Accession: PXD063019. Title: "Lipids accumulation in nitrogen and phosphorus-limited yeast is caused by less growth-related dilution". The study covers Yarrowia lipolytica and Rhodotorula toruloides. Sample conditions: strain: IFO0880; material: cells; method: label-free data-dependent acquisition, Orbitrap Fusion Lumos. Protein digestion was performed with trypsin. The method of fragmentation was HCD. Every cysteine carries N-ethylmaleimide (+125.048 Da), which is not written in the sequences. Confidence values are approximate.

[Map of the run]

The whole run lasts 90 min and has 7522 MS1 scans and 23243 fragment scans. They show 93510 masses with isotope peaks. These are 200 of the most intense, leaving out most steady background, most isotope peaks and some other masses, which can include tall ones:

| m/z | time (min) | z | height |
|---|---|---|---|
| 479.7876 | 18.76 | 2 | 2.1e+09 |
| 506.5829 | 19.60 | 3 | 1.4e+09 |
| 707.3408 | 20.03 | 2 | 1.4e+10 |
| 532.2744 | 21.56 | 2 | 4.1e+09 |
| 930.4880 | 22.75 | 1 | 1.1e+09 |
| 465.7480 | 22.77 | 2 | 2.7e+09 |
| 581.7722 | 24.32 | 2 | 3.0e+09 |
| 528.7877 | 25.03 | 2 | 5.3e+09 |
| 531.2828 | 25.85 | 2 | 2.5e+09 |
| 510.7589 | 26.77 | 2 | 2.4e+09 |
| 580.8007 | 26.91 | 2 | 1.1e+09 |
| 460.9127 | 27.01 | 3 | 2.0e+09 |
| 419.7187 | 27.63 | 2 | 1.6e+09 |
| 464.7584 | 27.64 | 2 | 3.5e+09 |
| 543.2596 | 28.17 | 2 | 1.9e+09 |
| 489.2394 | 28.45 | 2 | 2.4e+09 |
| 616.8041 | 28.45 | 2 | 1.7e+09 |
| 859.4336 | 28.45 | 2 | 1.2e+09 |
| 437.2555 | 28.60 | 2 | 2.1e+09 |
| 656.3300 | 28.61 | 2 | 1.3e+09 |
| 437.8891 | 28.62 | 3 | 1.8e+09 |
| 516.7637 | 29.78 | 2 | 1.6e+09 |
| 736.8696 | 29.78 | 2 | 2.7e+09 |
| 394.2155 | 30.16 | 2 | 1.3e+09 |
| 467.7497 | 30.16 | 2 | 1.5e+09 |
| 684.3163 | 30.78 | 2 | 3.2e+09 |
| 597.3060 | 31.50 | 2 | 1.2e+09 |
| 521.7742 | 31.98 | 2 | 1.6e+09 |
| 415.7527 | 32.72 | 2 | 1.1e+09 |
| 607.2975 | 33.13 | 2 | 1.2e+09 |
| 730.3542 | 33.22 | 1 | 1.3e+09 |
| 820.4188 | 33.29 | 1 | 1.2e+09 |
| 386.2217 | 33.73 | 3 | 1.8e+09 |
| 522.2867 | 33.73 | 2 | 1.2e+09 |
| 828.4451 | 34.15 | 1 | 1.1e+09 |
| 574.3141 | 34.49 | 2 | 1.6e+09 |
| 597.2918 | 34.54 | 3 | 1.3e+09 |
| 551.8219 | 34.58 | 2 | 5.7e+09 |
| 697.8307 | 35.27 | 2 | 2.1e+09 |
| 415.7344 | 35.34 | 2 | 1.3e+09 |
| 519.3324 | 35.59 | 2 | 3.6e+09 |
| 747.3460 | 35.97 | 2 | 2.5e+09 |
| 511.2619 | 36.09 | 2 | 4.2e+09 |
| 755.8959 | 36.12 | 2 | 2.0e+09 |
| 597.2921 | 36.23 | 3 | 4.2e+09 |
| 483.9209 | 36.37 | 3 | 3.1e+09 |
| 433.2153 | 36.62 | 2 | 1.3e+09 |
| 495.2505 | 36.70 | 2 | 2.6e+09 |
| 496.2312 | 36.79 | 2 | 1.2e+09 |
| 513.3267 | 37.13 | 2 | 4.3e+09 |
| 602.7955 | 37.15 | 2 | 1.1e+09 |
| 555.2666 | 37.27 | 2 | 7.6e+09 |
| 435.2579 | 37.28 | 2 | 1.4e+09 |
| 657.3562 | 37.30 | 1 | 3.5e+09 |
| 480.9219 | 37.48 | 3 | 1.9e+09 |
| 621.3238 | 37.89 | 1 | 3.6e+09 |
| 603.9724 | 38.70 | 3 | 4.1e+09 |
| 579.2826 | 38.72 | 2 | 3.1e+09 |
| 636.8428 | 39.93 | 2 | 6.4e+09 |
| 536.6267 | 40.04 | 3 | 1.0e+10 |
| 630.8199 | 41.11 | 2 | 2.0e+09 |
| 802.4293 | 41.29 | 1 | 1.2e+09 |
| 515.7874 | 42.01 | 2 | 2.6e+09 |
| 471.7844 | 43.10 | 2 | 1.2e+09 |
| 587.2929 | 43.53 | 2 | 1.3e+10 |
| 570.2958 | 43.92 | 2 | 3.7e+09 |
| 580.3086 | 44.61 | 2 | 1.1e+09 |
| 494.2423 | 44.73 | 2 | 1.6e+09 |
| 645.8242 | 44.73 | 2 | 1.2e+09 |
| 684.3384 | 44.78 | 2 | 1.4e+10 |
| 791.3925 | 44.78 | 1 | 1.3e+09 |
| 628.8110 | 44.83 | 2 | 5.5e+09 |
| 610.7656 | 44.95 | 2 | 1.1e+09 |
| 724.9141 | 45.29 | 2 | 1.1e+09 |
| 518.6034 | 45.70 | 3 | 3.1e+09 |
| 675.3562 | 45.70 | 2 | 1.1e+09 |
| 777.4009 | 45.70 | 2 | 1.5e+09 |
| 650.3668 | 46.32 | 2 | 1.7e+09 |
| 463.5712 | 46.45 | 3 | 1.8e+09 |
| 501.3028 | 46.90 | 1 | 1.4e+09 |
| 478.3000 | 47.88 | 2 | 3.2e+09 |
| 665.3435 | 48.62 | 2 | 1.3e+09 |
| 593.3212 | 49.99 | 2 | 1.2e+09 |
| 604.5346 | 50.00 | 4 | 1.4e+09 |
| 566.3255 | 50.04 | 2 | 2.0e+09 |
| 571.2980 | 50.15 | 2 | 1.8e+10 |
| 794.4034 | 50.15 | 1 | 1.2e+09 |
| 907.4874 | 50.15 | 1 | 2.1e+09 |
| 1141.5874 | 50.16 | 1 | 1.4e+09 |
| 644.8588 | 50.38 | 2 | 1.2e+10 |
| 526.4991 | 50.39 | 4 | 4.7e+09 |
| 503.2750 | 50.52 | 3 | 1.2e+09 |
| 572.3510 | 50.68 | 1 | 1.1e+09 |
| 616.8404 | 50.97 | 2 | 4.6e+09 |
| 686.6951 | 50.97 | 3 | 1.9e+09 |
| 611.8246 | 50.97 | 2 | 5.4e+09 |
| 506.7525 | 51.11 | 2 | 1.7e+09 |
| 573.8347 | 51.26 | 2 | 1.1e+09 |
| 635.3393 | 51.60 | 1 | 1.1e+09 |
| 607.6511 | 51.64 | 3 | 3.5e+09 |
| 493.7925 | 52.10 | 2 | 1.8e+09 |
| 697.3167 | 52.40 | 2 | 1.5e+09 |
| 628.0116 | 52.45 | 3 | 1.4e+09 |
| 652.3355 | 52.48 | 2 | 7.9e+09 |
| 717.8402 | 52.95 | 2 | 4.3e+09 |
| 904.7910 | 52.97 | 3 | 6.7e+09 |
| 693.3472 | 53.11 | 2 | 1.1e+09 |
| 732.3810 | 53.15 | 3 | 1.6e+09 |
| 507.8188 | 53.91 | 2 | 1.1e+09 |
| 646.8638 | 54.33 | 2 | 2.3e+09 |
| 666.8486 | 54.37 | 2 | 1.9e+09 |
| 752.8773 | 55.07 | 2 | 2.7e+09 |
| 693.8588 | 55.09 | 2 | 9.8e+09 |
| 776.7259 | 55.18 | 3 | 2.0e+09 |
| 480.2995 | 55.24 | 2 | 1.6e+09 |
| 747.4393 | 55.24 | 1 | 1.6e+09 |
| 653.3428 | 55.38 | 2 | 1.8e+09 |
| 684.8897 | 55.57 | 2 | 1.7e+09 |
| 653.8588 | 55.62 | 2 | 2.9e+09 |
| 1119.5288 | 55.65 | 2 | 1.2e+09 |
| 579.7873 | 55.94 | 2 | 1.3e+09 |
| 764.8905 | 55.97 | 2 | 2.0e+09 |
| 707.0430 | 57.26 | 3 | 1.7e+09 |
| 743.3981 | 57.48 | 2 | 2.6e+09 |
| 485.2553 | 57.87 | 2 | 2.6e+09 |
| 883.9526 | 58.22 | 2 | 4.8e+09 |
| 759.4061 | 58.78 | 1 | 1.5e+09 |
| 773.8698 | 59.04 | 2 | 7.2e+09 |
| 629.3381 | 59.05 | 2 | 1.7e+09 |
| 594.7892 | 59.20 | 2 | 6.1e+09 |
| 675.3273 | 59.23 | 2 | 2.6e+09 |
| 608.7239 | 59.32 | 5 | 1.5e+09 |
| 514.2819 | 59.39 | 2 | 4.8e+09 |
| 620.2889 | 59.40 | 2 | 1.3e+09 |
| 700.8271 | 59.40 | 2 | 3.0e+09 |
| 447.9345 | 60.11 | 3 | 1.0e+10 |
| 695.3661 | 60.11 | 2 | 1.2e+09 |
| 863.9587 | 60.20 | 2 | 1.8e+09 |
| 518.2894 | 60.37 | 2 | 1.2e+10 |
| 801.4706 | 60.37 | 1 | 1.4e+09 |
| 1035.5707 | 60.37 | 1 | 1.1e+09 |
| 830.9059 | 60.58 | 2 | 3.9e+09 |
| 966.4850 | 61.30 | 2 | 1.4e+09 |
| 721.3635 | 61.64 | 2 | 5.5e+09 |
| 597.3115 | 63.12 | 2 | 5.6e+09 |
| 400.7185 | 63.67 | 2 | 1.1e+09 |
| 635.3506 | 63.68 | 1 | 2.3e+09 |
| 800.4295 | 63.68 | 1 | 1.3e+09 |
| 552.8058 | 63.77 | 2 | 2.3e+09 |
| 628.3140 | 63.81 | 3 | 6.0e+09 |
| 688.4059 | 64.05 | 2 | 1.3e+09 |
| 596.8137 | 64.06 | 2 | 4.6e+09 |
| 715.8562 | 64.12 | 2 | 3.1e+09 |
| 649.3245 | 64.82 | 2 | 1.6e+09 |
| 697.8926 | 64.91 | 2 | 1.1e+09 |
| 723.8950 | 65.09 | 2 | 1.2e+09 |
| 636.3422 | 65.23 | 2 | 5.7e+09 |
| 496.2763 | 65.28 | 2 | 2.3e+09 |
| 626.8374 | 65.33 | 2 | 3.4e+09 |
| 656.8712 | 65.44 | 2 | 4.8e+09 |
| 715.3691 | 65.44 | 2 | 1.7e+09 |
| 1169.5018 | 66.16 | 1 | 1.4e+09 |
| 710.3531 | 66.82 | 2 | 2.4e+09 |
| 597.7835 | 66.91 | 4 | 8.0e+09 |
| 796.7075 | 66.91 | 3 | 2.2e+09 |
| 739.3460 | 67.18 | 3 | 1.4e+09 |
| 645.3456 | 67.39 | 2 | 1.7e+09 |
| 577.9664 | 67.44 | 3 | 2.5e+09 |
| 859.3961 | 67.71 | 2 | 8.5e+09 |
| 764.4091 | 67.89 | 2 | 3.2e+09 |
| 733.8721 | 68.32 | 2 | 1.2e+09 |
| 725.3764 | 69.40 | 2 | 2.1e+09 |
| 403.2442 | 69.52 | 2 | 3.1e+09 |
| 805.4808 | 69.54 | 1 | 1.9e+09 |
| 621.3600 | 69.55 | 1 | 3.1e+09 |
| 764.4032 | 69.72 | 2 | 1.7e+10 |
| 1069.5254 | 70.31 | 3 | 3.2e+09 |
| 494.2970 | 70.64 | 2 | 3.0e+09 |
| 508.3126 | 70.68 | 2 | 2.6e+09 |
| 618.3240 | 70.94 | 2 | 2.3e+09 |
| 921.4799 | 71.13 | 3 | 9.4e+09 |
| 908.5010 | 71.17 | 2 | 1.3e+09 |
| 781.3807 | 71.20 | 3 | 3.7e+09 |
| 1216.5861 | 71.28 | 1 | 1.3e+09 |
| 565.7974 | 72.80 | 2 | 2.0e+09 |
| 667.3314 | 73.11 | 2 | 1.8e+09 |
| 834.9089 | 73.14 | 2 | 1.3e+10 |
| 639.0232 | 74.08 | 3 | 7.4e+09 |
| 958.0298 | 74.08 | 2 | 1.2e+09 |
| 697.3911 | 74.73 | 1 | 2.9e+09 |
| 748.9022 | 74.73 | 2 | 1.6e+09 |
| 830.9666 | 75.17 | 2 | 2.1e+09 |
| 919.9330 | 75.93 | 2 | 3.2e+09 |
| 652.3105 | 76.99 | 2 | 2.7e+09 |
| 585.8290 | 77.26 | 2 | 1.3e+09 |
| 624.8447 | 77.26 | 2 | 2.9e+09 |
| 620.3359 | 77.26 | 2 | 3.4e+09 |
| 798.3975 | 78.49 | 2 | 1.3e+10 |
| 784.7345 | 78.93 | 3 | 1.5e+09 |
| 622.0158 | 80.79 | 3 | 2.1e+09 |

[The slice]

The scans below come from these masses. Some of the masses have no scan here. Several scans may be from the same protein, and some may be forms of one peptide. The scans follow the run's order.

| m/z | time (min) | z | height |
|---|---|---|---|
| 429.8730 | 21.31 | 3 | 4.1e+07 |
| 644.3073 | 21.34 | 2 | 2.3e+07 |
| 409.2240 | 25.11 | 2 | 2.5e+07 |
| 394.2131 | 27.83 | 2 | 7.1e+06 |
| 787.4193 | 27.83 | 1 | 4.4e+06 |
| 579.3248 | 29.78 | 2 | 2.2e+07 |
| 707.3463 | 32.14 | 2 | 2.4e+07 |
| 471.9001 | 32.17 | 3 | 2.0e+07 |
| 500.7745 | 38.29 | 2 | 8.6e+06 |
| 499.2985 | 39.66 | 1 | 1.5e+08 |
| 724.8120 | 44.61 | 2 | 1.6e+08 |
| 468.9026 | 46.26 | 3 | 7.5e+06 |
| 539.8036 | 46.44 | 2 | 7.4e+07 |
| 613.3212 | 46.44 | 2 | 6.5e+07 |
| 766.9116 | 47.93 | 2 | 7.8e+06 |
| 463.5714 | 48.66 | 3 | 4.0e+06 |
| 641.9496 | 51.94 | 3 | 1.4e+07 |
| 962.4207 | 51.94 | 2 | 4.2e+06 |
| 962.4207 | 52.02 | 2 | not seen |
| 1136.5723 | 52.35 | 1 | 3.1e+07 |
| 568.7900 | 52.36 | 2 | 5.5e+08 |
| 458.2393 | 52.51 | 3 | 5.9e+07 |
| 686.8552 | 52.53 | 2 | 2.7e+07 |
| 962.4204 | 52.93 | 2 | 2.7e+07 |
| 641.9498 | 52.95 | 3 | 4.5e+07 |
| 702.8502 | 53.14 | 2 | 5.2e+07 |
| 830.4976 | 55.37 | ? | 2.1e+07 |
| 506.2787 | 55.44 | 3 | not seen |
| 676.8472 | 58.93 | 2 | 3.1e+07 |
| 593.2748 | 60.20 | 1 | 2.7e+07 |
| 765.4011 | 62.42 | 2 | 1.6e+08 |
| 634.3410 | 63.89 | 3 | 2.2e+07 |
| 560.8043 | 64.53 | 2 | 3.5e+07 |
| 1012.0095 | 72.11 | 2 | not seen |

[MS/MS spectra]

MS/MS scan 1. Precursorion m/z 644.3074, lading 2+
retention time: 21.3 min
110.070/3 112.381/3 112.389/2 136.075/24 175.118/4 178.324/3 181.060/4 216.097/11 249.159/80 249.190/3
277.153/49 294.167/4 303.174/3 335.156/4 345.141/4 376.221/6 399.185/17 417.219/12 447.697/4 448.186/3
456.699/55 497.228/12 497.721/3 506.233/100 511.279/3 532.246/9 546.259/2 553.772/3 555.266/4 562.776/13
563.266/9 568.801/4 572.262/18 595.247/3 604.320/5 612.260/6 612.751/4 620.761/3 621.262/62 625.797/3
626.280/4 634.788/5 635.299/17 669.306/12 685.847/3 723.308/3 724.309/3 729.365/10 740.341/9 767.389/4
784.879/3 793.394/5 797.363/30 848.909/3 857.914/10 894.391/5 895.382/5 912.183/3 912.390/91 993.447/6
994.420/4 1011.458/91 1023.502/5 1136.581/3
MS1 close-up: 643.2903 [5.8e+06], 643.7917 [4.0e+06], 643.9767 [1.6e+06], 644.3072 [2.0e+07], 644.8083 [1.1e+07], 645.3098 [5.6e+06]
Best hit: YIVN[+0.9840]GAHDQNR (firm, 99%)
Fragment matches:
ion	m/z
y1 +R	175.118
y3 +QN	417.219
y4 +D	532.246
y5 +H	669.306
y5²⁺	335.156
y6 +A	740.341
y7 +G	797.363
y7²⁺	399.185
y8 +N[+0.9840]	912.390
y8²⁺	456.699
y9 +V	1011.458
y9²⁺	506.233
y10²⁺ +I	562.776
b2 +YI	277.153
b3 +V	376.221
y6-NH3	723.308
y8-H2O²⁺	447.697
y8-NH3²⁺	448.186
y9-H2O	993.447
y9-H2O²⁺	497.228
y9-NH3²⁺	497.721
y10-H2O²⁺	553.772
a2	249.159
precursor-H2O²⁺	635.299
imm. H	110.070
imm. Y	136.075

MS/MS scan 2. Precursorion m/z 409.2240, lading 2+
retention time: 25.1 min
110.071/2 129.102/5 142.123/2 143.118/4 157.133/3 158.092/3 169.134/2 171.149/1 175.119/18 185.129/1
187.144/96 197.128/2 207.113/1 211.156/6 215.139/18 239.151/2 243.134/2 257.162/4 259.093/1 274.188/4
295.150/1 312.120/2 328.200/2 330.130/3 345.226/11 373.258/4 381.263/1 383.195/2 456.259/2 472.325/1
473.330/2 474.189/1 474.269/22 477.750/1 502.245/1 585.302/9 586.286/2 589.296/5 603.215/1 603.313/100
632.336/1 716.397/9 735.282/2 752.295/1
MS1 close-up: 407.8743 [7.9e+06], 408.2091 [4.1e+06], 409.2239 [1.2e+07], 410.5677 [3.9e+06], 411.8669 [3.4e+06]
Best hit: TLEEAVR (fair, 75%); or TIEEAVR (speculative, 20%)
Fragment matches under the best match:
ion	m/z
y1 +R	175.119
y2 +V	274.188
y3 +A	345.226
y4 +E	474.269
y5 +E	603.313
y6 +L	716.397
b2 +TL	215.139
y1-NH3	158.092
y2-NH3	257.162
y3-NH3	328.200
y4-H2O	456.259
y5-H2O	585.302
y5-NH3	586.286
b2-H2O	197.128
a2	187.144
internal LE	243.134
internal EE	259.093
internal EEA-H2O	312.120
internal EEA	330.130

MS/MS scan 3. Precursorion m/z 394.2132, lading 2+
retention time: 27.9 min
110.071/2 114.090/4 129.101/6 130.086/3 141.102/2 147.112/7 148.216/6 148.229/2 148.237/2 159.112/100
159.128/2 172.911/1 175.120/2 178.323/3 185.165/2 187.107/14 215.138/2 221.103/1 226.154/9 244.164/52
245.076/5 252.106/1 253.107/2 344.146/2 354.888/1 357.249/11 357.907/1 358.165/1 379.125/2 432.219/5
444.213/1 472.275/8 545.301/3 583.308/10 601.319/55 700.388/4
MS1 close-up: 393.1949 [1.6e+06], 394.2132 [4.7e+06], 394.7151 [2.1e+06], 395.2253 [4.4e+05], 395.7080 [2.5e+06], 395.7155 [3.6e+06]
Best hit: SVEDLPK (firm, 99%)
Fragment matches:
ion	m/z
y1 +K	147.112
y2 +P	244.164
y3 +L	357.249
y4 +D	472.275
y5 +E	601.319
y6 +V	700.388
b2 +SV	187.107
y1-H2O	129.101
y1-NH3	130.086
y2-H2O	226.154
y5-H2O	583.308
a2	159.112
internal ED	245.076
internal VED	344.146

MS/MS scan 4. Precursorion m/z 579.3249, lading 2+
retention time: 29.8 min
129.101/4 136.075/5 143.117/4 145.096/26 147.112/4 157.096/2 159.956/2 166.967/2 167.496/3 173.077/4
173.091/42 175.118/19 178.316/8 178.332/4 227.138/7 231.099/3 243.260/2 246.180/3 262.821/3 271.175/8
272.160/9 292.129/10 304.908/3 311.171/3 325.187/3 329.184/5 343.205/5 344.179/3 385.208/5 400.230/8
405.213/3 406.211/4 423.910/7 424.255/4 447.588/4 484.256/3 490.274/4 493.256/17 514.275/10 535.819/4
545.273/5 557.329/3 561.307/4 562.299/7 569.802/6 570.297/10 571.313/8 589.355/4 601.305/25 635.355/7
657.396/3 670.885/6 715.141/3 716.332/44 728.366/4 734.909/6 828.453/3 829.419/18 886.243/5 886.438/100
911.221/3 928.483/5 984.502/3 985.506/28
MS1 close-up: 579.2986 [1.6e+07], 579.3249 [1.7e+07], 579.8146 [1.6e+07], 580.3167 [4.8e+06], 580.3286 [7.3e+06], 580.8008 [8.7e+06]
Best hit: not identified

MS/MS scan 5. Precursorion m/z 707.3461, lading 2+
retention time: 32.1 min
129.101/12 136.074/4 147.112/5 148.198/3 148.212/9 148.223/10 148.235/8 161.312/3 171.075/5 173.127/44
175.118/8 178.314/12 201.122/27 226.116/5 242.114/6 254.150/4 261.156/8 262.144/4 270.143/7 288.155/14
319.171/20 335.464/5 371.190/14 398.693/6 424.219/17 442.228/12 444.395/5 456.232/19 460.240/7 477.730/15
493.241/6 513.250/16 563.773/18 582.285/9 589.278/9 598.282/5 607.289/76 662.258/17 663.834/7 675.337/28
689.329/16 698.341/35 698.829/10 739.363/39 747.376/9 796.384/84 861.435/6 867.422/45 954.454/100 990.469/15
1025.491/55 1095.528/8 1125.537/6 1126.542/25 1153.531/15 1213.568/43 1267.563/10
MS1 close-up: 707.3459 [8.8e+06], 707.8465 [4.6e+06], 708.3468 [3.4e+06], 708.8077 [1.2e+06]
Best hit: SLSTASAGPWHGSR (firm, 99%)
Fragment matches:
ion	m/z
y1 +R	175.118
y3 +GS	319.171
y4 +H	456.232
y6 +PW	739.363
y7 +G	796.384
y7²⁺	398.693
y8 +A	867.422
y9 +S	954.454
y9²⁺	477.730
y10 +A	1025.491
y10²⁺	513.250
y11 +T	1126.542
y11²⁺	563.773
y12 +S	1213.568
y12²⁺	607.289
y13²⁺ +L	663.834
b2 +SL	201.122
b3 +S	288.155
b5 +TA	460.240
b8 +SAG	675.337
b11 +PWH	1095.528
y12-H2O²⁺	598.282
b3-H2O	270.143
b4-H2O	371.190
b5-H2O	442.228
a2	173.127
precursor-H2O²⁺	698.341
precursor-NH3²⁺	698.829

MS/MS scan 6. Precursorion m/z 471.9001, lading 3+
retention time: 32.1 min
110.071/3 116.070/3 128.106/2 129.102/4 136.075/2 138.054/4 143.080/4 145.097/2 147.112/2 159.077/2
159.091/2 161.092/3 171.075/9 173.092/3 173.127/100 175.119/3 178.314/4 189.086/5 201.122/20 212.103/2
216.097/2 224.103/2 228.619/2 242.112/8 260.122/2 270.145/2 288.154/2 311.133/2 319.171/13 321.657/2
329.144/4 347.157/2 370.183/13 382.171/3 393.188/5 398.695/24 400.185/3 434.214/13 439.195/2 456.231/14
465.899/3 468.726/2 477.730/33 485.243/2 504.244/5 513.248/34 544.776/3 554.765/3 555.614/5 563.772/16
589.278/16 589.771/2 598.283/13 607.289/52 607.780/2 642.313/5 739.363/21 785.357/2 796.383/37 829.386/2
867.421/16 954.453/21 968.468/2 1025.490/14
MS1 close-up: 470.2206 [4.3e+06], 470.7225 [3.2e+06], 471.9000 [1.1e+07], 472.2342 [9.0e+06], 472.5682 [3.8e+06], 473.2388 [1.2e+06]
The same neutral mass as scan 5, in a different charge state and at about the same time. Recurring here: scan 5's y7²⁺, y8, y9, y9²⁺, y10, y10²⁺, y11²⁺ and y12²⁺.
Best hit: SLSTASAGPWHGSR (firm, 99%)
Fragment matches:
ion	m/z
y1 +R	175.119
y3 +GS	319.171
y4 +H	456.231
y4²⁺	228.619
y5 +W	642.313
y5²⁺	321.657
y6 +P	739.363
y6²⁺	370.183
y7 +G	796.383
y7²⁺	398.695
y8 +A	867.421
y8²⁺	434.214
y9 +S	954.453
y9²⁺	477.730
y10 +A	1025.490
y10²⁺	513.248
y11²⁺ +T	563.772
y12²⁺ +S	607.289
b2 +SL	201.122
b3 +S	288.154
y9-H2O²⁺	468.726
y10-H2O²⁺	504.244
y11-H2O²⁺	554.765
y12-H2O²⁺	598.283
b3-H2O	270.145
a2	173.127
precursor-H2O³⁺	465.899
internal TA-CO	145.097
internal AS	159.077
internal ST-CO	161.092
internal ST-H2O	171.075
internal TA	173.092
internal ST	189.086
internal SAG	216.097
internal STA-H2O	242.112
internal STA	260.122
internal STAS	347.157
imm. H	110.071
imm. W	159.091

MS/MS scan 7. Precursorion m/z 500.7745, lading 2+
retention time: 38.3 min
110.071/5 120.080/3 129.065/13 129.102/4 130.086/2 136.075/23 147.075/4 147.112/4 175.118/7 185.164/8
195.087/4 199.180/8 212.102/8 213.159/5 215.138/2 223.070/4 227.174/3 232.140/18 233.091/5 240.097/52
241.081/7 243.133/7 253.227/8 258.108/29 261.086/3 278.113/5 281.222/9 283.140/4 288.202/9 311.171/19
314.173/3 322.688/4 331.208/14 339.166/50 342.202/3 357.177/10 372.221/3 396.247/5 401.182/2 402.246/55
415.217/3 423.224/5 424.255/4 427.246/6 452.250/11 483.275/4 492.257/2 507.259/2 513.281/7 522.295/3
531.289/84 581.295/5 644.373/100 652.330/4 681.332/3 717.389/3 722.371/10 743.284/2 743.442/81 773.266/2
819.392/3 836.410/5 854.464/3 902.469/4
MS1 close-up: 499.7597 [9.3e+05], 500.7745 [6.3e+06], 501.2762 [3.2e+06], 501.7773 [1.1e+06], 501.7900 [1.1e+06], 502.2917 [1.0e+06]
Best hit: EQVLEAVGR (firm, 99%)
Fragment matches:
ion	m/z
y1 +R	175.118
y2 +G	232.140
y3 +V	331.208
y4 +A	402.246
y5 +E	531.289
y6 +L	644.373
y6²⁺	322.688
y7 +V	743.442
y7²⁺	372.221
b2 +EQ	258.108
b3 +V	357.177
y5-H2O	513.281
y6-NH3²⁺	314.173
y8-NH3	854.464
y8-H2O²⁺	427.246
b2-H2O	240.097
b2-NH3	241.081
b3-H2O	339.166
b4-H2O	452.250
b5-H2O	581.295
b6-H2O	652.330
precursor-NH3²⁺	492.257
internal VL-CO	185.164
internal VL	213.159
internal LE-CO	215.138
internal LE	243.133
internal VLE	342.202

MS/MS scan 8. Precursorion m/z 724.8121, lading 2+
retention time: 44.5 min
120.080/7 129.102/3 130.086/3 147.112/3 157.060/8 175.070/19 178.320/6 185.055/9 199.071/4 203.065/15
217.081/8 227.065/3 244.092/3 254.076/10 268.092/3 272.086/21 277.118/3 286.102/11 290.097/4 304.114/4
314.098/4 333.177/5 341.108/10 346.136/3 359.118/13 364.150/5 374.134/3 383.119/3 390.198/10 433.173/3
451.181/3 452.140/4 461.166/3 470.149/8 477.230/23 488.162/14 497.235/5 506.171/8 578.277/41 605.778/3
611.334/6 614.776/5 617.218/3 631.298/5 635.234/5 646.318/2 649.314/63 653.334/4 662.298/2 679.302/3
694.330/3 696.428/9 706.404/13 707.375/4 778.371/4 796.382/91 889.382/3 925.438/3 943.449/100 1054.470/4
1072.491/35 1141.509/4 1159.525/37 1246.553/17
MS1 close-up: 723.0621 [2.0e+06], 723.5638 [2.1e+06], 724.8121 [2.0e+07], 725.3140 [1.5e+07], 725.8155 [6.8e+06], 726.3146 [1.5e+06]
Best hit: DSSSEFFATSGGEK (firm, 99%)
Fragment matches:
ion	m/z
y1 +K	147.112
y3 +GE	333.177
y4 +G	390.198
y5 +S	477.230
y6 +T	578.277
y7 +A	649.314
y8 +F	796.382
y9 +F	943.449
y10 +E	1072.491
y11 +S	1159.525
y12 +S	1246.553
b2 +DS	203.065
b3 +S	290.097
b5 +SE	506.171
y1-H2O	129.102
y1-NH3	130.086
y7-H2O	631.298
y8-H2O	778.371
y9-H2O	925.438
y11-H2O	1141.509
y12-H2O²⁺	614.776
b2-H2O	185.055
b3-H2O	272.086
b4-H2O	359.118
b5-H2O	488.162
b6-H2O	635.234
a2	175.070
internal SE-H2O	199.071
internal SE	217.081
internal GGE	244.092
internal EF	277.118
internal SSE-H2O	286.102
internal SSE	304.114
internal SEF-H2O	346.136
internal SEF	364.150
internal SSEF	451.181
imm. F	120.080

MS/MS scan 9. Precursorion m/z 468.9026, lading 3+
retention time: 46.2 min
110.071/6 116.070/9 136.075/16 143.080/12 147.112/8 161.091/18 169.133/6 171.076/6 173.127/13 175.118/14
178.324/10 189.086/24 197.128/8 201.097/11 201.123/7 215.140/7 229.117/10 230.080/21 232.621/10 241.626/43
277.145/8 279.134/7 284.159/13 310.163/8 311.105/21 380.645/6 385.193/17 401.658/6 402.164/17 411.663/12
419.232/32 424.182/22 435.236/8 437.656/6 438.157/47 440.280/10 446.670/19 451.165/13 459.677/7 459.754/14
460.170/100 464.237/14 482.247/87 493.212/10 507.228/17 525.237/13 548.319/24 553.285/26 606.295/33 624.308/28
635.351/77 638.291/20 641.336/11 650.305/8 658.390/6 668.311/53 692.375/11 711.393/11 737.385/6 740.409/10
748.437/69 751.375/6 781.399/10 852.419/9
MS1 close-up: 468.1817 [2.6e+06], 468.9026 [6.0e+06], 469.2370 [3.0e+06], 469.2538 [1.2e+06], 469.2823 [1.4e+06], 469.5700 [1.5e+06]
Best hit: YM[+15.9949]ITVIDAPGH[+15.9949]R (fair, 70%)
Fragment matches:
ion	m/z
y1 +R	175.118
y3 +GH[+15.9949]	385.193
y4 +P	482.247
y4²⁺	241.626
y5 +A	553.285
y5²⁺	277.145
y6 +D	668.311
y7 +I	781.399
b2 +YM[+15.9949]	311.105
b3 +I	424.182
b4 +T	525.237
b5 +V	624.308
b6 +I	737.385
b7 +D	852.419
y2-H2O	310.163
y4-H2O	464.237
y6-H2O	650.305
b4-H2O	507.228
b5-H2O	606.295
imm. H	110.071
imm. Y	136.075

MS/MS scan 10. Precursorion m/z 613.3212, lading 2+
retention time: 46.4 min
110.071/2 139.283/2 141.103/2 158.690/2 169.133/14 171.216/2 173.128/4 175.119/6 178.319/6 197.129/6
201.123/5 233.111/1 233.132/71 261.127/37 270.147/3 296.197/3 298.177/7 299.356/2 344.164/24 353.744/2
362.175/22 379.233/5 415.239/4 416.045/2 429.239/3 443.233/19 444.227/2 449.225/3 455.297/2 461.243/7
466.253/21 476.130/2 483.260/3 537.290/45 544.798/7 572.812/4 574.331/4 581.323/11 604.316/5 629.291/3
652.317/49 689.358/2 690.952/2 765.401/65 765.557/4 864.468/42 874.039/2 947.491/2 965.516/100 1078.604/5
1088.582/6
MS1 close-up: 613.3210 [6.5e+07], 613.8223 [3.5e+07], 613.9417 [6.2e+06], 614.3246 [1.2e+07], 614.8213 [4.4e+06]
Best hit: M[+15.9949]ITVIDAPGHR (firm, 99%)
Fragment matches:
ion	m/z
y1 +R	175.119
y4 +PGH	466.253
y5 +A	537.290
y6 +D	652.317
y7 +I	765.401
y8 +V	864.468
y9 +T	965.516
y9²⁺	483.260
y10 +I	1078.604
b2 +M[+15.9949]I	261.127
b3 +T	362.175
b4 +V	461.243
b5 +I	574.331
b6 +D	689.358
y4-NH3	449.225
b2-CH4SO	197.129
b3-CH4SO	298.177
b3-H2O	344.164
b4-H2O	443.233
a2	233.132
precursor-CH4SO²⁺	581.323
precursor-H2O²⁺	604.316
internal TV-CO	173.128
internal TV	201.123
imm. H	110.071

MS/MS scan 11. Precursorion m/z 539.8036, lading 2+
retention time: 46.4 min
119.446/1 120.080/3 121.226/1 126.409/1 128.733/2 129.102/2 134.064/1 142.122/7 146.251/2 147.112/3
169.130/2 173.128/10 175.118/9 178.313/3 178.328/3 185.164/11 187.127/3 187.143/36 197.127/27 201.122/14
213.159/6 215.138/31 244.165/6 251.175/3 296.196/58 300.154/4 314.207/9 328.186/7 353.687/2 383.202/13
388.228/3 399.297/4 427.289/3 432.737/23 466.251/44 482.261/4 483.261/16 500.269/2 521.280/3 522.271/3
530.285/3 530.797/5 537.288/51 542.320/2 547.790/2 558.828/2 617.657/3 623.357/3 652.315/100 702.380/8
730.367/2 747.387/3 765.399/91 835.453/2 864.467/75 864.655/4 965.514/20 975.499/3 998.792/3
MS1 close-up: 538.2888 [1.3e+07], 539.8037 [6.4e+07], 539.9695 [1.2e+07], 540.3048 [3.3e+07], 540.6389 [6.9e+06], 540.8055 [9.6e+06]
Against scan 10, this peptide measures about 147.04 Da lighter. The two peak together, so the shorter may have broken off the longer in the ion source. The peaks in common include scan 10's y1, y4, y5, y6, y7, y8, y9 and y9²⁺. Moved by the same mass: scan 10's b3 to 215.138 (b2 here), b4 to 314.207 (b3 here), b5 to 427.289 (b4 here), b6 to 542.320 (b5 here).
Best hit: ITVIDAPGHR (firm, 99%)
Fragment matches:
ion	m/z
y1 +R	175.118
y4 +PGH	466.251
y5 +A	537.288
y6 +D	652.315
y7 +I	765.399
y7²⁺	383.202
y8 +V	864.467
y8²⁺	432.737
y9 +T	965.514
y9²⁺	483.261
b2 +IT	215.138
b3 +V	314.207
b4 +I	427.289
b5 +D	542.320
y7-H2O	747.387
b2-H2O	197.127
b3-H2O	296.196
a2	187.143
a4	399.297
precursor-H2O²⁺	530.797
internal TV-CO	173.128
internal VI-CO	185.164
internal TV	201.122
internal VI	213.159
internal IDA	300.154
internal VID	328.186

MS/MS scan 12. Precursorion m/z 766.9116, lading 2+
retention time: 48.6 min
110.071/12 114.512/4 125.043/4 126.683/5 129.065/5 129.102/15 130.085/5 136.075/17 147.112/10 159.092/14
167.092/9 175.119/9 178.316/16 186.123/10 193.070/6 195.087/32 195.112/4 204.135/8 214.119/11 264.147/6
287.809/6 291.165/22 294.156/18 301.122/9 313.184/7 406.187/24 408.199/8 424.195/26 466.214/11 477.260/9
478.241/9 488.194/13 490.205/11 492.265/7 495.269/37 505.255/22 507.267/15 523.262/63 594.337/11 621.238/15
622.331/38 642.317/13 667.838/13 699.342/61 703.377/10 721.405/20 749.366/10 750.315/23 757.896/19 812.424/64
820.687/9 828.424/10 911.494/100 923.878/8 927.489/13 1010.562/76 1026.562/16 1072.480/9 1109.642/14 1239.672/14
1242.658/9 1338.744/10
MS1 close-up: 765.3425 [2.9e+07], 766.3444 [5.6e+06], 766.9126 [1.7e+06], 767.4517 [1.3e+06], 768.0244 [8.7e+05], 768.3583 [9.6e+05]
Best hit: no confident match

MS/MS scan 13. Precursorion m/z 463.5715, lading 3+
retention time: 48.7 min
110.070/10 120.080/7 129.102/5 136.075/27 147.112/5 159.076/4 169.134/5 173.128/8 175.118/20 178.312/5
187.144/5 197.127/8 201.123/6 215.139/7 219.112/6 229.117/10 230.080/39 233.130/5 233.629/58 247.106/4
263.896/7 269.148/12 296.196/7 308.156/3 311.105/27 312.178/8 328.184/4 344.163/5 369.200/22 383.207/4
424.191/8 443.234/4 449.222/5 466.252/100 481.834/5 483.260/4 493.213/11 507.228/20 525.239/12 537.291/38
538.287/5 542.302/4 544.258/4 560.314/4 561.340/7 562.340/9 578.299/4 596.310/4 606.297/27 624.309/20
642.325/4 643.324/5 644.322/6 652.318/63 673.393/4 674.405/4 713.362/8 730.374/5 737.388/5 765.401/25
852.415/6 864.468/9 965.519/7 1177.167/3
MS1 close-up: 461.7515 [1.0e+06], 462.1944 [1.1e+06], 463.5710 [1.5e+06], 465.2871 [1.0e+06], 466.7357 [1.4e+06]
Against scan 10, the neutral mass is about 163.06 Da heavier. The peaks in common include that scan's y1, y4, y5, y6, y7, y8, y9 and y9²⁺. Moved by the same mass: that scan's b2 to 424.191 (b3 here), b3 to 525.239 (b4 here), b4 to 624.309 (b5 here), b5 to 737.388 (b6 here), b6 to 852.415 (b7 here).
Best hit: YM[+15.9949]ITVIDAPGHR (firm, 99%)
Fragment matches:
ion	m/z
y1 +R	175.118
y2 +H	312.178
y3 +G	369.200
y4 +P	466.252
y4²⁺	233.629
y5 +A	537.291
y5²⁺	269.148
y6 +D	652.318
y7 +I	765.401
y7²⁺	383.207
y8 +V	864.468
y9 +T	965.519
y9²⁺	483.260
b2 +YM[+15.9949]	311.105
b3 +I	424.191
b4 +T	525.239
b5 +V	624.309
b6 +I	737.388
b7 +D	852.415
y4-NH3	449.222
b2-CH4SO	247.106
b4-H2O	507.228
b5-H2O	606.297
b6-CH4SO	673.393
a5	596.310
internal TV-CO	173.128
internal IT-CO	187.144
internal IT-H2O	197.127
internal TV	201.123
internal IT	215.139
internal ID	229.117
internal VID	328.184
imm. H	110.070
imm. Y	136.075

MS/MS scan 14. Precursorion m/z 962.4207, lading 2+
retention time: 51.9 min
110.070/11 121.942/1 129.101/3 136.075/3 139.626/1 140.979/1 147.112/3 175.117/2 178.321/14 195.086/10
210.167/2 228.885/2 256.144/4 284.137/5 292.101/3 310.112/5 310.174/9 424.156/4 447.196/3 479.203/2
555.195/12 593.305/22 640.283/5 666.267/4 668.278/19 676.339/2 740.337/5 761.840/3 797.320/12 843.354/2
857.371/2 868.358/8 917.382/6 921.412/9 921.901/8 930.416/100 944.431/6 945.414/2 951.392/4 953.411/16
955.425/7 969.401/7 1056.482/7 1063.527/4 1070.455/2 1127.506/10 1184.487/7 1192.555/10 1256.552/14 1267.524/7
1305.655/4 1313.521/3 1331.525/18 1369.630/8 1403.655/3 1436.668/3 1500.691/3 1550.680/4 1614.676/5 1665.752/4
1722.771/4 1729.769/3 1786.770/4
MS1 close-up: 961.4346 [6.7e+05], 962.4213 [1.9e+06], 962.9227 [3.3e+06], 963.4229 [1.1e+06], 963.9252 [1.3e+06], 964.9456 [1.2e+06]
Best hit: HGDNMIEATTNM[+15.9949]PWYK (firm, 99%)
Fragment matches:
ion	m/z
y1 +K	147.112
y2 +Y	310.174
y4 +PW	593.305
y5 +M[+15.9949]	740.337
y7 +TN	955.425
y8 +T	1056.482
y9 +A	1127.506
y10 +E	1256.552
y11 +I	1369.630
y12 +M	1500.691
y14 +DN	1729.769
y15 +G	1786.770
b2 +HG	195.086
b3 +D	310.112
b4 +N	424.156
b5 +M	555.195
b6 +I	668.278
b7 +E	797.320
b8 +A	868.358
b9 +T	969.401
b10 +T	1070.455
b11 +N	1184.487
b12 +M[+15.9949]	1331.525
b12²⁺	666.267
b14 +PW	1614.676
y1-H2O	129.101
y5-CH4SO	676.339
y10-CH4SO	1192.555
y14-CH4SO	1665.752
y15-CH4SO	1722.771
b3-H2O	292.101
b9-H2O	951.392
b12-CH4SO	1267.524
b12-H2O	1313.521
a6	640.283
precursor-CH4SO²⁺	930.416
precursor-H2O²⁺	953.411
internal PW-CO	256.144
internal PW	284.137
imm. H	110.070
imm. Y	136.075

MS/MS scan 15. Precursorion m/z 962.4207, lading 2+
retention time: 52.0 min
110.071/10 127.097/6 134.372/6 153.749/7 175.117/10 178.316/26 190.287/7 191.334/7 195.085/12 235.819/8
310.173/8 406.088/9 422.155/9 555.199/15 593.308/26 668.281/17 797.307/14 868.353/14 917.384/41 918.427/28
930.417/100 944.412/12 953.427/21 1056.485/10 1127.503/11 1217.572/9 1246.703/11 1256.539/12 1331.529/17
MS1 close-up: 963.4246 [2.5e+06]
Same precursor as scan 14 and at about the same time. Shared peaks include scan 14's b7, b8, b12, y2, y4, y8, y9 and y10.
Best hit: HGDNMIEATTNM[+15.9949]PWYK (good, 90%)
Fragment matches:
ion	m/z
y2 +YK	310.173
y4 +PW	593.308
y8	1056.485
y9 +A	1127.503
y10 +E	1256.539
b2 +HG	195.085
b5 +DNM	555.199
b6 +I	668.281
b7 +E	797.307
b8 +A	868.353
b12	1331.529
precursor-CH4SO²⁺	930.417
precursor-H2O²⁺	953.427
imm. H	110.071

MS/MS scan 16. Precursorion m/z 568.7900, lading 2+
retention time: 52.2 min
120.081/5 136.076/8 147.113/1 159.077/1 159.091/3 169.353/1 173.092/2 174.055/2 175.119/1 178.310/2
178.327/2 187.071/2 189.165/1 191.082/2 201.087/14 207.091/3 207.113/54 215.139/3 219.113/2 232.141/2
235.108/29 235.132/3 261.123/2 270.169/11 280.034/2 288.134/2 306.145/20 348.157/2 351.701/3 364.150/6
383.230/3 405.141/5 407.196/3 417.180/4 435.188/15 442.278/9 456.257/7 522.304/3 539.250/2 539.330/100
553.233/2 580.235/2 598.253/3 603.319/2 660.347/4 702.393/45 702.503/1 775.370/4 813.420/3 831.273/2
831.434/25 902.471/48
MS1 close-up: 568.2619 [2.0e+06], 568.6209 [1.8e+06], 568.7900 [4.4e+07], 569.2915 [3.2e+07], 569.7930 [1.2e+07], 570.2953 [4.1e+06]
Best hit: SFAEYPPLGR (firm, 99%)
Fragment matches:
ion	m/z
y1 +R	175.119
y2 +G	232.141
y4 +PL	442.278
y5 +P	539.330
y5²⁺	270.169
y6 +Y	702.393
y6²⁺	351.701
y7 +E	831.434
y8 +A	902.471
b2 +SF	235.108
b3 +A	306.145
b4 +E	435.188
b5 +Y	598.253
y5-NH3	522.304
y7-H2O	813.420
b3-H2O	288.134
b4-H2O	417.180
b5-H2O	580.235
a2	207.113
a4	407.196
internal AE-CO	173.092
internal AE	201.087
internal FA	219.113
internal YP	261.123
internal FAE	348.157
internal AEY	364.150
imm. F	120.081
imm. Y	136.076

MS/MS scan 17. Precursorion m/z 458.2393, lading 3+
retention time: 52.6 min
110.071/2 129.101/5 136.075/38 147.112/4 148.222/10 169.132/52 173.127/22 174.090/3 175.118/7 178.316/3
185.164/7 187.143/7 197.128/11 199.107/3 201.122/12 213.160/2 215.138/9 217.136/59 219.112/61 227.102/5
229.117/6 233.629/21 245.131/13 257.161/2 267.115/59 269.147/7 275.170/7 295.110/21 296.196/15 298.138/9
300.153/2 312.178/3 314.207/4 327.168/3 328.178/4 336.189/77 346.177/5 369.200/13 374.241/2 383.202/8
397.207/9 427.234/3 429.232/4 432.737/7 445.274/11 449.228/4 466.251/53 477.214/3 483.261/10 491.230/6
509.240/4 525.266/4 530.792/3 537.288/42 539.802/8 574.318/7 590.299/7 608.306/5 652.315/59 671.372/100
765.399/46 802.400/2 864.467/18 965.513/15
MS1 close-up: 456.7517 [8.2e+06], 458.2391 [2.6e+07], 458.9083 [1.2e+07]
Against scan 13, this peptide measures about 16.00 Da lighter. Recurring here: that scan's y5, y5²⁺, y6, y7, y7²⁺, y8, y9 and y9²⁺. Shifted by that mass: scan 13's b2 to 295.110, b4 to 509.240, b5 to 608.306.
Best hit: YMITVIDAPGHR (firm, 99%)
Fragment matches:
ion	m/z
y1 +R	175.118
y2 +H	312.178
y3 +G	369.200
y4 +P	466.251
y4²⁺	233.629
y5 +A	537.288
y5²⁺	269.147
y6 +D	652.315
y7 +I	765.399
y7²⁺	383.202
y8 +V	864.467
y8²⁺	432.737
y9 +T	965.513
y9²⁺	483.261
y10²⁺ +I	539.802
b2 +YM	295.110
b4 +IT	509.240
b5 +V	608.306
y4-NH3	449.228
y10-H2O²⁺	530.792
b4-H2O	491.230
b5-H2O	590.299
a2	267.115
internal TV-CO	173.127
internal VI-CO	185.164
internal IT-CO	187.143
internal IT-H2O	197.128
internal TV	201.122
internal VI	213.160
internal IT	215.138
internal MI-CO	217.136
internal ID	229.117
internal MI	245.131
internal ITV-H2O	296.196
internal IDA	300.153
internal ITV	314.207
internal MIT	346.177
internal IDAP	397.207
internal TVID	429.232
imm. H	110.071
imm. Y	136.075

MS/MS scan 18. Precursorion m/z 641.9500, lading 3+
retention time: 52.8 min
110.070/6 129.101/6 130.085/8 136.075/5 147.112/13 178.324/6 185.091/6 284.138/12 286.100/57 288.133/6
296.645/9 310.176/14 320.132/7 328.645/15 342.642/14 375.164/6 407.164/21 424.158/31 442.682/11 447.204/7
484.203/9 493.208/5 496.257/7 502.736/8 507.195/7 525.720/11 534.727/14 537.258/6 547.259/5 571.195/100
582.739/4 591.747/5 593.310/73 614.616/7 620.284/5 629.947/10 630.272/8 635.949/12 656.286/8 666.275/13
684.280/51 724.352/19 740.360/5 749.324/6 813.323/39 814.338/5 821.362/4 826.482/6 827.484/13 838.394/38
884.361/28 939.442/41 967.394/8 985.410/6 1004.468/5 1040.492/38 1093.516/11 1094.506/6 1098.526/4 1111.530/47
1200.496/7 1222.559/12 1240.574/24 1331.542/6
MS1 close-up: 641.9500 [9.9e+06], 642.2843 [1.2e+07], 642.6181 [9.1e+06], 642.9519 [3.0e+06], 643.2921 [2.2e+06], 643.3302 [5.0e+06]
The same neutral mass as scan 14, in a different charge state. A modification may sit on another residue here, which would move the fragments between the two sites. Recurring here: scan 14's b4, b12, b12²⁺, y1, y2 and y4.
Best hit: HGDNM[+15.9949]IEATTNMPWYK (firm, 98%)
Fragment matches:
ion	m/z
y1 +K	147.112
y2 +Y	310.176
y3 +W	496.257
y4 +P	593.310
y5 +M	724.352
y6 +N	838.394
y7 +T	939.442
y8 +T	1040.492
y9 +A	1111.530
y10 +E	1240.574
b4	424.158
b5 +M[+15.9949]	571.195
b5²⁺	286.100
b6 +I	684.280
b6²⁺	342.642
b7 +E	813.323
b7²⁺	407.164
b8 +A	884.361
b8²⁺	442.682
b9 +T	985.410
b9²⁺	493.208
b11 +TN	1200.496
b12 +M	1331.542
b12²⁺	666.275
y1-H2O	129.101
y1-NH3	130.085
y6-NH3	821.362
y9-H2O	1093.516
y9-NH3	1094.506
y9-H2O²⁺	547.259
y10-H2O	1222.559
b5-CH4SO	507.195
b6-CH4SO	620.284
b7-CH4SO	749.324
b9-H2O	967.394
b9-H2O²⁺	484.203
b10-H2O²⁺	534.727
b11-H2O²⁺	591.747
a6	656.286
precursor-H2O³⁺	635.949
internal PW	284.138
internal PWY	447.204
imm. H	110.070
imm. Y	136.075

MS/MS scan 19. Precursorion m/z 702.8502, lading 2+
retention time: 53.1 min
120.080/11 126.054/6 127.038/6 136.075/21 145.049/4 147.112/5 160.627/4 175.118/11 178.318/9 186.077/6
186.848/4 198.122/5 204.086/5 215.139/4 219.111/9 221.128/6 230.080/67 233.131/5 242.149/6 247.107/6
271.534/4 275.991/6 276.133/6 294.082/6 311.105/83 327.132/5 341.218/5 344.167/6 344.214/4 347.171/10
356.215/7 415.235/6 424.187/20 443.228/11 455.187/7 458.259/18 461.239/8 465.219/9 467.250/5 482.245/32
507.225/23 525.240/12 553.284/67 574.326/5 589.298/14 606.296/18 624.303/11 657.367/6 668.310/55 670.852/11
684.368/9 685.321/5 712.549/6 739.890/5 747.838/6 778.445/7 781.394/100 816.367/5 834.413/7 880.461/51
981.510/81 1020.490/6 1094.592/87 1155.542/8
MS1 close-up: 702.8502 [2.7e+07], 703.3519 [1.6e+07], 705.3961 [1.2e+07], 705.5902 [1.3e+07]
Best hit: YM[+15.9949]ITVIDAP[+15.9949]GHR (tentative, 50%); or YM[+15.9949]ITVIDAPGH[+15.9949]R (speculative, 25%)
Fragment matches under the best match:
ion	m/z
y1 +R	175.118
y4 +P[+15.9949]GH	482.245
y5 +A	553.284
y6 +D	668.310
y7 +I	781.394
y8 +V	880.461
y9 +T	981.510
y10 +I	1094.592
b2 +YM[+15.9949]	311.105
b3 +I	424.187
b4 +T	525.240
b5 +V	624.303
y4-NH3	465.219
b2-CH4SO	247.107
b4-CH4SO	461.239
b4-H2O	507.225
b5-H2O	606.296
b7-H2O	834.413
precursor-CH4SO²⁺	670.852
internal IT	215.139
imm. Y	136.075

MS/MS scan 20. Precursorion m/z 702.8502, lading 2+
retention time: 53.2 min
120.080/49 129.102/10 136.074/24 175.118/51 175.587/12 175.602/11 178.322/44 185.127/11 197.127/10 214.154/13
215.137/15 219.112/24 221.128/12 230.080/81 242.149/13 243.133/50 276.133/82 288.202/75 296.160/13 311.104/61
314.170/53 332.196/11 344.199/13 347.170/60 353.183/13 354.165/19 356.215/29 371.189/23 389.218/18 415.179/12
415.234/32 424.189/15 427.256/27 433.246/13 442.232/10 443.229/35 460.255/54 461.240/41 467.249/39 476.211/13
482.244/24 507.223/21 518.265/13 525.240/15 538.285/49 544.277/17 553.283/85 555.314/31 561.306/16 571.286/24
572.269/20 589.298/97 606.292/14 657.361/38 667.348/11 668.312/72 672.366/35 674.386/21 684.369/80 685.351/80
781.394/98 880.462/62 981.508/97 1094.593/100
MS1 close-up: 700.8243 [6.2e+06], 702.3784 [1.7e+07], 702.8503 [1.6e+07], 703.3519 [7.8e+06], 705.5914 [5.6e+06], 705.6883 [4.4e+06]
Best hit: YM[+15.9949]ITVIDAP[+15.9949]GHR (tentative, 45%); or YM[+15.9949]ITVIDAPGH[+15.9949]R (speculative, 25%)
Fragment matches under the best match:
ion	m/z
y1 +R	175.118
y4 +P[+15.9949]GH	482.244
y5 +A	553.283
y6 +D	668.312
y7 +I	781.394
y8 +V	880.462
y9 +T	981.508
y10 +I	1094.593
b2 +YM[+15.9949]	311.104
b3 +I	424.189
b4 +T	525.240
b4-CH4SO	461.240
b4-H2O	507.223
b5-H2O	606.292
imm. Y	136.074

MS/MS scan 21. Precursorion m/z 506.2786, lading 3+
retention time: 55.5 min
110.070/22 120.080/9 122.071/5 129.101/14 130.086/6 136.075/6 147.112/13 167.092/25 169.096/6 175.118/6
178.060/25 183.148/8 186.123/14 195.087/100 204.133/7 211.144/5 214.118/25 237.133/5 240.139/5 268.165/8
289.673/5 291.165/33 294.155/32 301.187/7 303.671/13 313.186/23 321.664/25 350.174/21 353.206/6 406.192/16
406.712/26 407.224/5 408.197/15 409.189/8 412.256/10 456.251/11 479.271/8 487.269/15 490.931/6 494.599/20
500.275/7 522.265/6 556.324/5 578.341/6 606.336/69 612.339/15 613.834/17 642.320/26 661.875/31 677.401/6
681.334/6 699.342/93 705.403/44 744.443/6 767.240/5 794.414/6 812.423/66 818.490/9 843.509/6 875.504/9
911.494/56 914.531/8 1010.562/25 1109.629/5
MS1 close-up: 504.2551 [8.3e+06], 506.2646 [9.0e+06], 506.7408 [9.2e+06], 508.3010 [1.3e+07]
Best hit: GHVNVVVIGHVDSGK (firm, 99%)
Fragment matches:
ion	m/z
y1 +K	147.112
y2 +G	204.133
y3 +S	291.165
y4 +D	406.192
y6 +HV	642.320
y6²⁺	321.664
y7 +G	699.342
y7²⁺	350.174
y8 +I	812.423
y8²⁺	406.712
y9 +V	911.494
y9²⁺	456.251
y10 +V	1010.562
y11 +V	1109.629
y12²⁺ +N	612.339
y13²⁺ +V	661.875
y14³⁺ +H	487.269
b2 +GH	195.087
b3 +V	294.155
b4 +N	408.197
b6 +VV	606.336
b6²⁺	303.671
b7 +V	705.403
b7²⁺	353.206
b8 +I	818.490
b9 +G	875.504
b11²⁺ +HV	556.324
b12²⁺ +D	613.834
y1-H2O	129.101
y1-NH3	130.086
y2-H2O	186.123
y7-H2O	681.334
y8-H2O	794.414
a2	167.092
a6	578.341
precursor-H2O³⁺	500.275
internal VN	214.118
internal HV	237.133
internal VNV	313.186
internal VNVV	412.256
imm. H	110.070

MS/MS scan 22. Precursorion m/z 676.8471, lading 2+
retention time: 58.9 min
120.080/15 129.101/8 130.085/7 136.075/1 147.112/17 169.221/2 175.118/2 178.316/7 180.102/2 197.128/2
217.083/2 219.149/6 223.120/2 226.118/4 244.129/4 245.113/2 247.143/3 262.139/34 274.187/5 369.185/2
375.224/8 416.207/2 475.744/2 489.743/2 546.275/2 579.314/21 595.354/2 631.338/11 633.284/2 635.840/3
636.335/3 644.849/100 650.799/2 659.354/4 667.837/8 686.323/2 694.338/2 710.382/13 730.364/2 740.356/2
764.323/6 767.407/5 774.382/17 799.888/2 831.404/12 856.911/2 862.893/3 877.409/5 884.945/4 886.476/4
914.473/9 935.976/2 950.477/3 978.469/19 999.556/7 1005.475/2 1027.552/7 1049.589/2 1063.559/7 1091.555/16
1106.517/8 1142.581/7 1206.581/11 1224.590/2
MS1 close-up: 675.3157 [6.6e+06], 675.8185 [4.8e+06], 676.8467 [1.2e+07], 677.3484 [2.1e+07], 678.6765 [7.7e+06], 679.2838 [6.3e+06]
Best hit: M[+15.9949]RELLDGFIDK (firm, 99%)
Fragment matches:
ion	m/z
y1 +K	147.112
y2 +D	262.139
y3 +I	375.224
y5 +GF	579.314
y6 +D	694.338
b4	546.275
b5 +L	659.354
b6 +D	774.382
b7 +G	831.404
b7²⁺	416.207
b8 +F	978.469
b8²⁺	489.743
b9 +I	1091.555
b10 +D	1206.581
y1-H2O	129.101
y1-NH3	130.085
y2-H2O	244.129
y2-NH3	245.113
b5-CH4SO	595.354
b6-CH4SO	710.382
b7-CH4SO	767.407
b8-CH4SO	914.473
b9-CH4SO	1027.552
b10-CH4SO	1142.581
a8	950.477
a9	1063.559
precursor-CH4SO²⁺	644.849
precursor-H2O²⁺	667.837
imm. F	120.080

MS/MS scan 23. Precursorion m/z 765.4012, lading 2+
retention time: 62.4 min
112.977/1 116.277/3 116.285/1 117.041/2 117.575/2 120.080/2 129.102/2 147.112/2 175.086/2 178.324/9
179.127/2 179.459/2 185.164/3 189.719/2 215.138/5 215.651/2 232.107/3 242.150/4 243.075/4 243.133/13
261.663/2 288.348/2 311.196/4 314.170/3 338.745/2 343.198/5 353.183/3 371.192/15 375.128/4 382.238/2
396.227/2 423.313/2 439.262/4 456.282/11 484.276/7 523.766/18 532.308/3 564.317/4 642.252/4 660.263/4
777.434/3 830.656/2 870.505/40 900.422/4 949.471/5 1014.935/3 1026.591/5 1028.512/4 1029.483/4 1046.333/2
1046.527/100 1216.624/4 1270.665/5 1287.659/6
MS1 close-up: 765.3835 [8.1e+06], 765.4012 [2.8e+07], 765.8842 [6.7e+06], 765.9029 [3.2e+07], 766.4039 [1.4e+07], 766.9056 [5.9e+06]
Best hit: LEAGLPGDNVGFNVK (firm, 99%)
Fragment matches:
ion	m/z
y1 +K	147.112
y5	564.317
y7 +NV	777.434
y9 +GD	949.471
y10 +P	1046.527
y10²⁺	523.766
y12 +GL	1216.624
y13 +A	1287.659
b2 +LE	243.133
b3 +A	314.170
b4 +G	371.192
b5 +L	484.276
y1-H2O	129.102
y3-NH3	343.198
y10-H2O	1028.512
y10-NH3	1029.483
b4-H2O	353.183
a2	215.138
a5	456.282
internal AGL	242.150
imm. F	120.080

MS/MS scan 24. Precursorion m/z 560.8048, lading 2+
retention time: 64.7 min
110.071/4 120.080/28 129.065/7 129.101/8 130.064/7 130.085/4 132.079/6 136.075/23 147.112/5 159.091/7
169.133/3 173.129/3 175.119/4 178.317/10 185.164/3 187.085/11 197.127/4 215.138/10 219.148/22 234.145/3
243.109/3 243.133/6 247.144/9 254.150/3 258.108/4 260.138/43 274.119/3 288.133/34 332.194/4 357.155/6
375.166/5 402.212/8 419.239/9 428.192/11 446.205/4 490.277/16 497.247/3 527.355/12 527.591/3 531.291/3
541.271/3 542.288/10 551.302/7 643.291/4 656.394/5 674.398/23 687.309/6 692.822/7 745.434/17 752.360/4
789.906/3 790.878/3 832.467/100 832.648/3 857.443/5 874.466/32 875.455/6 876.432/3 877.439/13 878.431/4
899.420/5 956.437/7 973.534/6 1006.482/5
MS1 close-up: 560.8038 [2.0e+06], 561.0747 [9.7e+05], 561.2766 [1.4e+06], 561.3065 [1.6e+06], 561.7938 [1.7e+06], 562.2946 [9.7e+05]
Best hit: TWSAIAAPFR with an M+1 precursor (firm, 99%)
Fragment matches:
ion	m/z
y1 +R	175.119
y3 +PF	419.239
y4 +A	490.277
y6 +IA	674.398
y7 +A	745.434
y8 +S	832.467
b2 +TW	288.133
b3 +S	375.166
b4 +A	446.205
y3-NH3	402.212
b3-H2O	357.155
b4-H2O	428.192
b5-H2O	541.271
a2	260.138
internal WS	274.119
imm. F	120.080
imm. W	159.091

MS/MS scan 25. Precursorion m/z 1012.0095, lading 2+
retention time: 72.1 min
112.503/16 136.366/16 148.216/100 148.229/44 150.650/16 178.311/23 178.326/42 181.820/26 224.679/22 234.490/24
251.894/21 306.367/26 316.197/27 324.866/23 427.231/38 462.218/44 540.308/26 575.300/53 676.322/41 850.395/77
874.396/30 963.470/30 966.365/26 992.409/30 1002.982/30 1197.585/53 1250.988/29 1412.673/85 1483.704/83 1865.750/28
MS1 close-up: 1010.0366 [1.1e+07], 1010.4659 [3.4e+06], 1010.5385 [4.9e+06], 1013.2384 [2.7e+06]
Best hit: no peptide assigned

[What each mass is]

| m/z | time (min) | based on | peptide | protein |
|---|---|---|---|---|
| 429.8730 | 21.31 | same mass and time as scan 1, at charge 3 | YIVN[+0.9840]GAHDQNR | RHTO0S18e00474g1_1 (A0A061BEP9) |
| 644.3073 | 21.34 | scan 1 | YIVN[+0.9840]GAHDQNR | RHTO0S18e00474g1_1 (A0A061BEP9) |
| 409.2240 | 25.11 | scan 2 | TLEEAVR (I or L uncertain) | BY PROTMAP: gi|472586237|gb|EMS23765.1| glycosyltransferase family 90 protein [Rhodosporidium toruloides NP11] gi|647397677|emb|CDR40913.1| RHTO0S05e08724g1_1 [Rhodosporidium toruloides] (A0A0K3CSM7) |
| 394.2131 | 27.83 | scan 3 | SVEDLPK | Elongation factor 1-alpha (A0A2T0AH02) |
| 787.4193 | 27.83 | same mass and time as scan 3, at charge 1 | SVEDLPK | Elongation factor 1-alpha (A0A2T0AH02) |
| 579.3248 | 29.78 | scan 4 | no label | - |
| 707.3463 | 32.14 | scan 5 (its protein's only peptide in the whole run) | SLSTASAGPWHGSR | Uncharacterized protein (A0A2T0A2Y1) (rests on one peptide) |
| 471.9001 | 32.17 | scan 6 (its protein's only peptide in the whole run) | SLSTASAGPWHGSR | Uncharacterized protein (A0A2T0A2Y1) (rests on one peptide) |
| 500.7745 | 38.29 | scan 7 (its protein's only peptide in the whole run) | EQVLEAVGR | GTPase-activating protein gyp10 (A0A0K3C9G1) (rests on one peptide) |
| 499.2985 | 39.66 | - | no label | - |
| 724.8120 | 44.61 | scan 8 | DSSSEFFATSGGEK | BY PROTMAP: gi|472586237|gb|EMS23765.1| glycosyltransferase family 90 protein [Rhodosporidium toruloides NP11] gi|647397677|emb|CDR40913.1| RHTO0S05e08724g1_1 [Rhodosporidium toruloides] (A0A0K3CSM7) |
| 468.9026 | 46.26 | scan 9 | YM[+15.9949]ITVIDAPGH[+15.9949]R (uncertain) | Elongation factor 1-alpha (A0A2T0AH02), if the peptide is right |
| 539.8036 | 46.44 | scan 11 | ITVIDAPGHR | Elongation factor 1-alpha (A0A2T0AH02) |
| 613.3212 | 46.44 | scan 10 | M[+15.9949]ITVIDAPGHR | Elongation factor 1-alpha (A0A2T0AH02) |
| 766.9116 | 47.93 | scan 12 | no label | - |
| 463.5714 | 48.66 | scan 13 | YM[+15.9949]ITVIDAPGHR | Elongation factor 1-alpha (A0A2T0AH02) |
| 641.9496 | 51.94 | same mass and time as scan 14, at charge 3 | HGDNMIEATTNM[+15.9949]PWYK | Elongation factor 1-alpha (A0A2T0AH02) |
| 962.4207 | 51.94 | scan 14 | HGDNMIEATTNM[+15.9949]PWYK | Elongation factor 1-alpha (A0A2T0AH02) |
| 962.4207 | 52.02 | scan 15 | HGDNMIEATTNM[+15.9949]PWYK | Elongation factor 1-alpha (A0A2T0AH02) |
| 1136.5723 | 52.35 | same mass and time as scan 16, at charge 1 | SFAEYPPLGR | Elongation factor 1-alpha (A0A2T0AH02) |
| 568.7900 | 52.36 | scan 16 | SFAEYPPLGR | Elongation factor 1-alpha (A0A2T0AH02) |
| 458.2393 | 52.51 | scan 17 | YMITVIDAPGHR | Elongation factor 1-alpha (A0A2T0AH02) |
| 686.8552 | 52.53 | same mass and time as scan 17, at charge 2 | YMITVIDAPGHR | Elongation factor 1-alpha (A0A2T0AH02) |
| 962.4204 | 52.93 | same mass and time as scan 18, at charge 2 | HGDNM[+15.9949]IEATTNMPWYK | Elongation factor 1-alpha (A0A2T0AH02) |
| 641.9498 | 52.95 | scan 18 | HGDNM[+15.9949]IEATTNMPWYK | Elongation factor 1-alpha (A0A2T0AH02) |
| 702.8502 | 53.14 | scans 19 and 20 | YM[+15.9949]ITVIDAP[+15.9949]GHR (only a guess) | Elongation factor 1-alpha (A0A2T0AH02), if the peptide is right |
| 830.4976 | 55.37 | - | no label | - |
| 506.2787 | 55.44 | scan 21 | GHVNVVVIGHVDSGK | Elongation factor 1-alpha (A0A2T0AH02) |
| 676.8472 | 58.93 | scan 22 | M[+15.9949]RELLDGFIDK | RHTO0S18e00474g1_1 (A0A061BEP9) |
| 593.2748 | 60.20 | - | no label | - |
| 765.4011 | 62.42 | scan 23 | LEAGLPGDNVGFNVK | Elongation factor 1-alpha (A0A2T0AH02) |
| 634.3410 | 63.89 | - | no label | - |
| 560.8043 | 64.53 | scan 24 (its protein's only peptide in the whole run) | TWSAIAAPFR with an M+1 precursor | BY PROTMAP: gi|342320420|gb|EGU12360.1| Proteophosphoglycan ppg4 [Rhodotorula glutinis ATCC 204091] (A0A0K3CHP7) (rests on one peptide) |
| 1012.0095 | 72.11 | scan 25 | no label | - |

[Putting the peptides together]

- Scans 1 and 22: 2 peptides of RHTO0S18e00474g1_1 (RHTO0S_18e00474g, A0A061BEP9). These scans cover residues 75-96 of its 403 residues.
- Scans 2 and 8: 2 peptides of BY PROTMAP: gi|472586237|gb|EMS23765.1| glycosyltransferase family 90 protein [Rhodosporidium toruloides NP11] gi|647397677|emb|CDR40913.1| RHTO0S05e08724g1_1 [Rhodosporidium toruloides] (FGENESH: predicted gene_12.217, A0A0K3CSM7). These scans cover residues 73-86 and 266-272 of its 758 residues.
- Scans 3, 10, 11, 13, 14, 15, 16, 17, 18, 21 and 23: 8 peptides of Elongation factor 1-alpha (AAT19DRAFT_12693, A0A2T0AH02). These scans cover residues 6-20, 85-96, 195-210, 297-311, 384-390 and 412-421 of its 461 residues. Scans 9, 19 and 20 may belong here too.